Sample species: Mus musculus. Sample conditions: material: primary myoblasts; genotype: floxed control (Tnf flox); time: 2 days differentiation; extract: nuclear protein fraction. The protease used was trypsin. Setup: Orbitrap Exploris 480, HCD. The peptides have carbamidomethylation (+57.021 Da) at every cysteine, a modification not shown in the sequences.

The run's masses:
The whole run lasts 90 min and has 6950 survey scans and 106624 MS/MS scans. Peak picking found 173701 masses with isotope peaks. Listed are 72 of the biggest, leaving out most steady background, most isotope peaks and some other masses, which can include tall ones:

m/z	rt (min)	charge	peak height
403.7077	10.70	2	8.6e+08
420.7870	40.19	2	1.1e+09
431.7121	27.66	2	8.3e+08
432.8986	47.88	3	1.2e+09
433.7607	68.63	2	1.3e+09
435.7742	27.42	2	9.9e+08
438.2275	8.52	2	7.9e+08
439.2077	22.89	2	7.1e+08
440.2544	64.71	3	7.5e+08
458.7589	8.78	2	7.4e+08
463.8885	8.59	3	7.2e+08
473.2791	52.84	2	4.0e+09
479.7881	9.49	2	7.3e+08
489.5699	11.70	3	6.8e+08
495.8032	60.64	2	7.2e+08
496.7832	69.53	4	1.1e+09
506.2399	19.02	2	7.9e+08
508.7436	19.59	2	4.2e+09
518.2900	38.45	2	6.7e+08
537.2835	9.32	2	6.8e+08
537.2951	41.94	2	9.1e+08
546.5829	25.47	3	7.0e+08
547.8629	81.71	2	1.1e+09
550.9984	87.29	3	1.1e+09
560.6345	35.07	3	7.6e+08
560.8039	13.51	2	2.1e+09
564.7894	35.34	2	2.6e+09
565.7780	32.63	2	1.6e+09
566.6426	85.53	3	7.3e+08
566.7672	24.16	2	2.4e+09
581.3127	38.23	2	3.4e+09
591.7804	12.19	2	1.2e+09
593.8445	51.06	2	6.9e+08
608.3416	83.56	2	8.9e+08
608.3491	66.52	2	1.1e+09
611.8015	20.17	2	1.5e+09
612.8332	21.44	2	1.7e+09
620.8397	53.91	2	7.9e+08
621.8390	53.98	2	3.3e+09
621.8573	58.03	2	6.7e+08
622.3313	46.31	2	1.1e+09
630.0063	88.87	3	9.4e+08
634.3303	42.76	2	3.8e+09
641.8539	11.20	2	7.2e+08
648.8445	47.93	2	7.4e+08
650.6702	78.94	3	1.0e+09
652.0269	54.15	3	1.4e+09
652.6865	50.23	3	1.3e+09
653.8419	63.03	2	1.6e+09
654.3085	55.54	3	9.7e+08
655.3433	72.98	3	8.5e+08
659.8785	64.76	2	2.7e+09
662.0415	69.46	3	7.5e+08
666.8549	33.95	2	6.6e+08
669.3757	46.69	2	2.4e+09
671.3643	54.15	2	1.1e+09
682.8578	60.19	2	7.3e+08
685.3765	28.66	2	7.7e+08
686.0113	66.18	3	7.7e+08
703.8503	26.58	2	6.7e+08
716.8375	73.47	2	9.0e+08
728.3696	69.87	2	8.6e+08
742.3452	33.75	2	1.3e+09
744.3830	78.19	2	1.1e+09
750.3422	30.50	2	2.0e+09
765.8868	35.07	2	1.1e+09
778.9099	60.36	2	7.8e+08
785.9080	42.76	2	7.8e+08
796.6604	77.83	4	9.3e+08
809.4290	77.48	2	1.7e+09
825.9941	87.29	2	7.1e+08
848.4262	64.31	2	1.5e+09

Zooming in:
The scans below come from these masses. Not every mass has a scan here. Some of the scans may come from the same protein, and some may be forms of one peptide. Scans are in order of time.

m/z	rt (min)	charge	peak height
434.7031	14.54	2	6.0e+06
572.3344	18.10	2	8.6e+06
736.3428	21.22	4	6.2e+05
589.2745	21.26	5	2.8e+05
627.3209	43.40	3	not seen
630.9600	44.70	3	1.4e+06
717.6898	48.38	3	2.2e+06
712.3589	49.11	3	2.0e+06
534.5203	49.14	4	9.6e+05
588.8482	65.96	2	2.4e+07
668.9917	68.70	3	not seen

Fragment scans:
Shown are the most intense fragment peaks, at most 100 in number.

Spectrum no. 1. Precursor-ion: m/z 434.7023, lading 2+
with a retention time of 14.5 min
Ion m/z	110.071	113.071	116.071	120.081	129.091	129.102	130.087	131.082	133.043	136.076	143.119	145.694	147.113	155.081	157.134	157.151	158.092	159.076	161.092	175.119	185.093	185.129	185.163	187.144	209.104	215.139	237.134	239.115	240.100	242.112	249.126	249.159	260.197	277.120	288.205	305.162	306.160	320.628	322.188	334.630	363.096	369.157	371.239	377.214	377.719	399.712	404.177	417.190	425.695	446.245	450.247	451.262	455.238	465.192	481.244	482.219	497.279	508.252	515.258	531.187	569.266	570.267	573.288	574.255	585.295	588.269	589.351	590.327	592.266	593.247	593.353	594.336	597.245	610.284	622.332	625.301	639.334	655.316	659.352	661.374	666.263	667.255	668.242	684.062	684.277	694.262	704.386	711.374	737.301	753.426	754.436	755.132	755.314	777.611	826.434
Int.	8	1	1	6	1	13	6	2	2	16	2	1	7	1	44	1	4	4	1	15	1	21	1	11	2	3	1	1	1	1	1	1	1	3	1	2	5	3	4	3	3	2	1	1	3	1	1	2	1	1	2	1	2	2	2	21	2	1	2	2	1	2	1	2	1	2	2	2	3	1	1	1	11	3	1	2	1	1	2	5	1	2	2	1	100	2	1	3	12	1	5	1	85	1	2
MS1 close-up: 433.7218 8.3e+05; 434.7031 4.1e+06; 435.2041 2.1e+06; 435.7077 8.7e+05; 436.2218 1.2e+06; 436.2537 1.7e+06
Match: IASDCFR (99%)
Source protein: NTF2-related export protein 2 (Nxt2, Q3UNA4) (or a close relative)
Peaks accounted for: 175.119 y1 +R | 322.188 y2 +F | 482.219 y3 +C | 597.245 y4 +D | 684.277 y5 +S | 755.314 y6 +A | 185.129 b2 +IA | 158.092 y1-NH3 | 305.162 y2-NH3 | 465.192 y3-NH3 | 666.263 y5-H2O | 667.255 y5-NH3 | 737.301 y6-H2O | 369.157 y6-H2O^2 | 157.134 a2 | 425.695 prec-H2O^2 | 131.082 internal AS-CO | 159.076 internal AS | 363.096 internal SDC | 120.081 immonium F | 133.043 immonium C(cam)

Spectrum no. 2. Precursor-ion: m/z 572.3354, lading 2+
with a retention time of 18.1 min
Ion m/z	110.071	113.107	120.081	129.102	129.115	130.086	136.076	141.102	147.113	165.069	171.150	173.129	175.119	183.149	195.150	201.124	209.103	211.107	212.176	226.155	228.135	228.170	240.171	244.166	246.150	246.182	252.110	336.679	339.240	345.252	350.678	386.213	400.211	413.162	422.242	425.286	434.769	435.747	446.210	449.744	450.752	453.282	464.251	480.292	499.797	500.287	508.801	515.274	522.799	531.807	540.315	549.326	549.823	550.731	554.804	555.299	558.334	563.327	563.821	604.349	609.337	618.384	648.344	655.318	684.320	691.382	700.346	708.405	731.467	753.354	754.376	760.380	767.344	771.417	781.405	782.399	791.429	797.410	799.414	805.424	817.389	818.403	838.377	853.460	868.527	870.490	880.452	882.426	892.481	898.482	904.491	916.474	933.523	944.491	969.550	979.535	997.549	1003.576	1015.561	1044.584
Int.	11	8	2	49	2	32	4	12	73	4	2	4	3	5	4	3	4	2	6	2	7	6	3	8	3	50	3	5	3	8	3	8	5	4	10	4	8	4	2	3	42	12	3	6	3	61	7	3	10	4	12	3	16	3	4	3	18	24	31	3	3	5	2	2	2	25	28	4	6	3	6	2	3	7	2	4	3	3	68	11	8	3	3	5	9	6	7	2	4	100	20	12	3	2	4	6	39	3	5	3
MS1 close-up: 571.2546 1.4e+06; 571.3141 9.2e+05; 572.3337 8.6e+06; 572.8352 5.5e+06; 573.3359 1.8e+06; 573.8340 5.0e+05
Match: not identified

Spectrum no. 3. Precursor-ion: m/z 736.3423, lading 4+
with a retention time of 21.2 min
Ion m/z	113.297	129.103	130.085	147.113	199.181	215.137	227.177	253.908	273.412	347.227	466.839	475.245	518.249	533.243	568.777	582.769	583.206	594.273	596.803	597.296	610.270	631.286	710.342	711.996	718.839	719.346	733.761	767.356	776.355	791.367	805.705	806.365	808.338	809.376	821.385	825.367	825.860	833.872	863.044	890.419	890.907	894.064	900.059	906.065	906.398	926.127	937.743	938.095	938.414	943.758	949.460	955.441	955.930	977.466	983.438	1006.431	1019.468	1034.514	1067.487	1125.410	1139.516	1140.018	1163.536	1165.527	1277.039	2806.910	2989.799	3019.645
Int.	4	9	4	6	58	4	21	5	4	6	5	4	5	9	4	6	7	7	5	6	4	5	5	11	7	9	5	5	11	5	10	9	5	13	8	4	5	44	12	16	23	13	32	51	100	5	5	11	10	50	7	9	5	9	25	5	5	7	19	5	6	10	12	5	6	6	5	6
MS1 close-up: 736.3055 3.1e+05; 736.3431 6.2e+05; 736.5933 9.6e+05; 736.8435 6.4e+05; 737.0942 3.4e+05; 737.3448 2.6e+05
Match: ILEGDHGSPAGEIDDEDKDKDETETVK (99%)
Source protein: Pericentriolar material 1 protein (Pcm1, Q9R0L6)
Peaks accounted for: 147.113 y1 +K | 347.227 y3 +TV | 821.385 y7 | 475.245 y8^2 +K | 596.803 y10^2 +KD | 718.839 y12^2 +ED | 776.355 y13^2 +D | 833.872 y14^2 +D | 890.419 y15^2 +I | 983.438 y17^2 +GE | 1067.487 y19^2 +PA | 711.996 y19^3 | 1139.516 y21^2 +GS | 805.705 y22^3 +H | 863.044 y24^3 +GD | 906.065 y25^3 +E | 943.758 y26^3 +L | 227.177 b2 +IL | 809.376 b8 | 977.466 b10 +PA | 1163.536 b12 +GE | 129.103 y1-H2O | 130.085 y1-NH3 | 710.342 y12-NH3^2 | 767.356 y13-H2O^2 | 825.367 y14-NH3^2 | 791.367 b8-H2O | 199.181 a2 | 719.346 y12^2 13C | 906.398 y25^3 13C | 1140.018 y21^2 13C

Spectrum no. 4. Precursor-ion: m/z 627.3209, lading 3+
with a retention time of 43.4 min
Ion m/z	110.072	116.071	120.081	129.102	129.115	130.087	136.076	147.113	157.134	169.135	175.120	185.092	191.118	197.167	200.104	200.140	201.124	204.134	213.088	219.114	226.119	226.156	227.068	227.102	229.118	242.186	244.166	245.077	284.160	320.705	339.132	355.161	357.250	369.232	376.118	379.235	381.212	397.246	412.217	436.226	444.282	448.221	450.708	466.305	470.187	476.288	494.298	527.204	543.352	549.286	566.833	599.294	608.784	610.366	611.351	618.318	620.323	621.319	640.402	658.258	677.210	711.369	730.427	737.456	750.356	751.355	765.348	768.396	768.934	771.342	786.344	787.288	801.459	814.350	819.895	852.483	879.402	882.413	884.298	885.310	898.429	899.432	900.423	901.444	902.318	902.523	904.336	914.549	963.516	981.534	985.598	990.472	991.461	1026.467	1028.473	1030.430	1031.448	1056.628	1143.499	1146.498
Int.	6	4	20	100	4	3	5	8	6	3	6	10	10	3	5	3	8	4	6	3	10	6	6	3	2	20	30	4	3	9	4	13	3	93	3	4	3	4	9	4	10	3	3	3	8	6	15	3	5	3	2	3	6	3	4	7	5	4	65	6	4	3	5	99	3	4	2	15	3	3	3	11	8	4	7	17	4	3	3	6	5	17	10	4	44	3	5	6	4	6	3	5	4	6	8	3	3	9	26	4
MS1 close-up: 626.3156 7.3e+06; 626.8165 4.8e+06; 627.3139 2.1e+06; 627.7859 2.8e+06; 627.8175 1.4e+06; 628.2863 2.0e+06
Match: LKPQEN[+0.9840]GMEDPPVSLPK (95%)
Source protein: Nucleolar protein 56 (Nop56, Q9D6Z1)
Peaks accounted for: 147.113 y1 +K | 244.166 y2 +P | 357.250 y3 +L | 444.282 y4 +S | 543.352 y5 +V | 640.402 y6 +P | 320.705 y6^2 | 737.456 y7 +P | 369.232 y7^2 | 852.483 y8 +D | 981.534 y9 +E | 819.895 y15^2 | 242.186 b2 +LK | 711.369 b6 | 768.396 b7 +G | 899.432 b8 +M | 1028.473 b9 +E | 1143.499 b10 +D | 129.102 y1-H2O | 130.087 y1-NH3 | 226.156 y2-H2O | 963.516 y9-H2O | 621.319 prec-H2O^3 | 185.092 internal DP-CO | 201.124 internal SL | 213.088 internal DP | 226.119 internal PQ | 227.068 internal EN[+0.9840]-H2O | 245.077 internal EN[+0.9840] | 284.160 internal PVS | 355.161 internal PQE | 376.118 internal MED | 381.212 internal PPVS | 397.246 internal PVSL | 470.187 internal PQEN[+0.9840] | 494.298 internal PPVSL

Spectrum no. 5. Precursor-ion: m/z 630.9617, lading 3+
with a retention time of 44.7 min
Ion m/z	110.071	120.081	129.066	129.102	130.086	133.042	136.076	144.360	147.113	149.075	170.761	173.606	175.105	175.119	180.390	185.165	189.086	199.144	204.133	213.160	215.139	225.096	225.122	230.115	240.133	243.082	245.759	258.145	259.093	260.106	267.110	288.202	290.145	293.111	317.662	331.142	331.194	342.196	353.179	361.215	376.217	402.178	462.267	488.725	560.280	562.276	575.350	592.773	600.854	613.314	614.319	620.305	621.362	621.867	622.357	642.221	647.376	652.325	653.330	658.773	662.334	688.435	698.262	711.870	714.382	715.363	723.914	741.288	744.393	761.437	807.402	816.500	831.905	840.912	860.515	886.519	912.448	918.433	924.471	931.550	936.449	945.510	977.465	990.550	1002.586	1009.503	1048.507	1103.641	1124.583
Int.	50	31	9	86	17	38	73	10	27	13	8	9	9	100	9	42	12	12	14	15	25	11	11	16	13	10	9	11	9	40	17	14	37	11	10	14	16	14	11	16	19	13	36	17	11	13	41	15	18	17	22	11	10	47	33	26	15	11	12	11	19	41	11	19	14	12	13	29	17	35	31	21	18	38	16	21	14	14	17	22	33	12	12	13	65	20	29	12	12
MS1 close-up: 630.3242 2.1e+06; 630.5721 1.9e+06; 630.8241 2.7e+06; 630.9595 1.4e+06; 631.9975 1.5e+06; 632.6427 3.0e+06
Match: EHMDEVCSSQLLTSVR (99%)
Source protein: Pericentriolar material 1 protein (Pcm1, Q9R0L6)
Peaks accounted for: 175.119 y1 +R | 361.215 y3 +SV | 462.267 y4 +T | 575.350 y5 +L | 688.435 y6 +L | 816.500 y7 +Q | 990.550 y9 +SS | 267.110 b2 +EH | 642.221 b5 +MDE | 741.288 b6 +V | 658.773 b11^2 | 110.071 immonium H | 133.042 immonium C(cam)

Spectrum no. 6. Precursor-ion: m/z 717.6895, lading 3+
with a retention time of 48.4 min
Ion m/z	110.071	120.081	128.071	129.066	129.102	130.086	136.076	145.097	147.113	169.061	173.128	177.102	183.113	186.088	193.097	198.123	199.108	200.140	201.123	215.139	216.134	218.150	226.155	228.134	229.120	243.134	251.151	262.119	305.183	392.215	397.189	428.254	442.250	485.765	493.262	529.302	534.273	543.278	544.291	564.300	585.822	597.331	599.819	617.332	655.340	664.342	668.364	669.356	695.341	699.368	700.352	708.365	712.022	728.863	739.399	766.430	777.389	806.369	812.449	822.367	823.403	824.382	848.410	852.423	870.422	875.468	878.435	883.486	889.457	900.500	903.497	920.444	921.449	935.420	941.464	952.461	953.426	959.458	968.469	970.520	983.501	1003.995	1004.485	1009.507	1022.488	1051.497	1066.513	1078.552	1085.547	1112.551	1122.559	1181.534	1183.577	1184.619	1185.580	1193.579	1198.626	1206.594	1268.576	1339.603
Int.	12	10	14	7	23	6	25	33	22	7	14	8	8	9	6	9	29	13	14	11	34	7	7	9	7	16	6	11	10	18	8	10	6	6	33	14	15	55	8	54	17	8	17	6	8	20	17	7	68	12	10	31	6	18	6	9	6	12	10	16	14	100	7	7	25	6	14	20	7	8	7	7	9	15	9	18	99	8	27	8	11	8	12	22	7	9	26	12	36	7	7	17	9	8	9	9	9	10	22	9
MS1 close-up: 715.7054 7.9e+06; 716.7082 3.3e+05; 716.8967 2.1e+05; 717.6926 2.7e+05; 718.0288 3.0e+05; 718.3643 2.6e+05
Match: not identified

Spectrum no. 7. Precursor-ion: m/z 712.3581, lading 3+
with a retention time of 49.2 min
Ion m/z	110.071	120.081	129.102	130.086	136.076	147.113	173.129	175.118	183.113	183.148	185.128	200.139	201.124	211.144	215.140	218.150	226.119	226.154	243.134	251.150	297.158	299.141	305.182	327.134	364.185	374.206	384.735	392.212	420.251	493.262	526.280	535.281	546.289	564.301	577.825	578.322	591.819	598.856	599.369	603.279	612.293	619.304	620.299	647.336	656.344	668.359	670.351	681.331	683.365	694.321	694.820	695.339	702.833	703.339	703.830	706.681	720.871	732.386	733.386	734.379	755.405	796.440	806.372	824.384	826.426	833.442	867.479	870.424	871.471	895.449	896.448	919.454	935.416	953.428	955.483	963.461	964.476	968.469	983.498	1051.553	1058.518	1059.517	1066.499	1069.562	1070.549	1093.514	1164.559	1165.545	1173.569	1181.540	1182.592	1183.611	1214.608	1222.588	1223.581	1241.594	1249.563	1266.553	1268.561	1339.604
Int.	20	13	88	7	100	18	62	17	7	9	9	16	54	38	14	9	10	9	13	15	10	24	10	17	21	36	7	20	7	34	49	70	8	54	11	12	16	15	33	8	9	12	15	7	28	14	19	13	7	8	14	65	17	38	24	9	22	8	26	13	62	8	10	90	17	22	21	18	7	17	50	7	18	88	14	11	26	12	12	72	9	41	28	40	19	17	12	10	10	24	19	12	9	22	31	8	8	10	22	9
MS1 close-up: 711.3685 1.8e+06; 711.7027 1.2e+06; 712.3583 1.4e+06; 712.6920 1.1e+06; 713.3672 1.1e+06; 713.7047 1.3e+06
Match: KAPKEELASDLEEMATSSAK (99%)
Source protein: Nucleolar protein 56 (Nop56, Q9D6Z1)
Peaks accounted for: 147.113 y1 +K | 218.150 y2 +A | 305.182 y3 +S | 392.212 y4 +S | 493.262 y5 +T | 564.301 y6 +A | 695.339 y7 +M | 824.384 y8 +E | 953.428 y9 +E | 1066.499 y10 +L | 1181.540 y11 +D | 1268.561 y12 +S | 1339.604 y13 +A | 968.469 y18^2 | 200.139 b2 +KA | 683.365 b6 | 867.479 b8 +LA | 1069.562 b10 +SD | 535.281 b10^2 | 591.819 b11^2 +L | 656.344 b12^2 +E | 720.871 b13^2 +E | 129.102 y1-H2O | 130.086 y1-NH3 | 201.124 y2-NH3 | 374.206 y4-H2O | 546.289 y6-H2O | 806.372 y8-H2O | 935.416 y9-H2O | 183.113 b2-NH3 | 1051.553 b10-H2O | 526.280 b10-H2O^2 | 647.336 b12-H2O^2 | 706.681 prec-NH3^3 | 185.128 internal LA | 215.140 internal EL-CO | 226.154 internal PK | 243.134 internal EL | 668.359 internal PKEELA

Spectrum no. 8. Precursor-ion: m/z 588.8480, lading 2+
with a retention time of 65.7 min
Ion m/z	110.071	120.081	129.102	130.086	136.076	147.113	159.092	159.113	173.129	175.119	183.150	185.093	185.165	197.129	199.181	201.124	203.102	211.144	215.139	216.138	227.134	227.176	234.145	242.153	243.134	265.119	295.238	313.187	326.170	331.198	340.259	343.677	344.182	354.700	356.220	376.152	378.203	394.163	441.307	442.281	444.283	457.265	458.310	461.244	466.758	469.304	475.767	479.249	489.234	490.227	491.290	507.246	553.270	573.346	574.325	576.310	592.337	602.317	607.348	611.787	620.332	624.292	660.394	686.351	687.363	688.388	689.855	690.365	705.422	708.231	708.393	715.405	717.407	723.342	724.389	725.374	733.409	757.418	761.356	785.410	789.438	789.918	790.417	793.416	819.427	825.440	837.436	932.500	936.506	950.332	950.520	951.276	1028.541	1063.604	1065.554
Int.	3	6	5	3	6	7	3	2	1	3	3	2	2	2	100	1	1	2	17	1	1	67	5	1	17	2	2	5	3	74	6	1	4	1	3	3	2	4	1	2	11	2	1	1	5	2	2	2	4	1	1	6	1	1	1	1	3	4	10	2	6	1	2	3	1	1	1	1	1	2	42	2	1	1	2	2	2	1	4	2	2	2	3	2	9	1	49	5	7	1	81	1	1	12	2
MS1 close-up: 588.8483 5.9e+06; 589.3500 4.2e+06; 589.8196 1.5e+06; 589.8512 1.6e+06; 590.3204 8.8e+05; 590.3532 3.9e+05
Match: LLLETYLPSK (99%)
Source protein: Nucleolar protein 56 (Nop56, Q9D6Z1)
Peaks accounted for: 147.113 y1 +K | 234.145 y2 +S | 331.198 y3 +P | 444.283 y4 +L | 607.348 y5 +Y | 708.393 y6 +T | 354.700 y6^2 | 837.436 y7 +E | 950.520 y8 +L | 475.767 y8^2 | 1063.604 y9 +L | 227.176 b2 +LL | 340.259 b3 +L | 469.304 b4 +E | 733.409 b6 +TY | 129.102 y1-H2O | 130.086 y1-NH3 | 313.187 y3-H2O | 819.427 y7-H2O | 466.758 y8-H2O^2 | 715.405 b6-H2O | 199.181 a2 | 441.307 a4 | 705.422 a6 | 183.150 internal LP-CO | 185.093 internal PS | 211.144 internal LP | 265.119 internal TY | 326.170 internal LET-H2O | 344.182 internal LET | 356.220 internal LLE | 376.152 internal ETY-H2O | 378.203 internal TYL | 394.163 internal ETY | 457.265 internal LLET | 507.246 internal LETY | 136.076 immonium Y
Likely interfering peptide: LEFESLEALK, 2+, precursor 589.82. Ions: 243.134 b2 | 660.394 y6 | 789.438 y7 | 936.506 y8 | 1065.554 y9

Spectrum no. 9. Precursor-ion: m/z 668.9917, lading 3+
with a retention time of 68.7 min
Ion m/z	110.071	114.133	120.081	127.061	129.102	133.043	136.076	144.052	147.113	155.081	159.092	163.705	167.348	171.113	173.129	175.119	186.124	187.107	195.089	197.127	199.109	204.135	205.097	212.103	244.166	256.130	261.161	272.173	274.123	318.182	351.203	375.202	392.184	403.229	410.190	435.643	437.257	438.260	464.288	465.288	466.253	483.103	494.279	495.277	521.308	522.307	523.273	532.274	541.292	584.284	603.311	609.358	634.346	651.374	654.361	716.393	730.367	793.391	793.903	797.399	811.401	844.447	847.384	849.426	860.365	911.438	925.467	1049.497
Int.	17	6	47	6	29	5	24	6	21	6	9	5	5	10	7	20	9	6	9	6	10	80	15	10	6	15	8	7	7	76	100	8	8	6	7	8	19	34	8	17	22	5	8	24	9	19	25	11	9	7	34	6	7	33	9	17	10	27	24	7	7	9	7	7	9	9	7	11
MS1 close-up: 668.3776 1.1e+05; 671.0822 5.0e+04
Match: no confident match

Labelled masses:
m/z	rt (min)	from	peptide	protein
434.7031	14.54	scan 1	IASDCFR	Nxt2 (or a close relative)
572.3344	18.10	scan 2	no label	-
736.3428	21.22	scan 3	ILEGDHGSPAGEIDDEDKDKDETETVK	Pcm1
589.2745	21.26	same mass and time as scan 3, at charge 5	ILEGDHGSPAGEIDDEDKDKDETETVK	Pcm1
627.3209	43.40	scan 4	LKPQEN[+0.9840]GMEDPPVSLPK	Nop56
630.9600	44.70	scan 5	EHMDEVCSSQLLTSVR	Pcm1
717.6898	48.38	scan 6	no label	-
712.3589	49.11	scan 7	KAPKEELASDLEEMATSSAK	Nop56
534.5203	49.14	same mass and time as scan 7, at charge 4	KAPKEELASDLEEMATSSAK	Nop56
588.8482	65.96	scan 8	LLLETYLPSK	Nop56
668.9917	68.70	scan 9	no label	-

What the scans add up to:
- Scans 3 and 5: 2 peptides of Pericentriolar material 1 protein (Pcm1, Q9R0L6). These scans cover residues 1608-1623 and 1722-1748 of its 2025 residues.
- Scans 4, 7 and 8: 3 peptides of Nucleolar protein 56 (Nop56, Q9D6Z1). These scans cover residues 78-87, 484-500 and 505-524 of its 580 residues.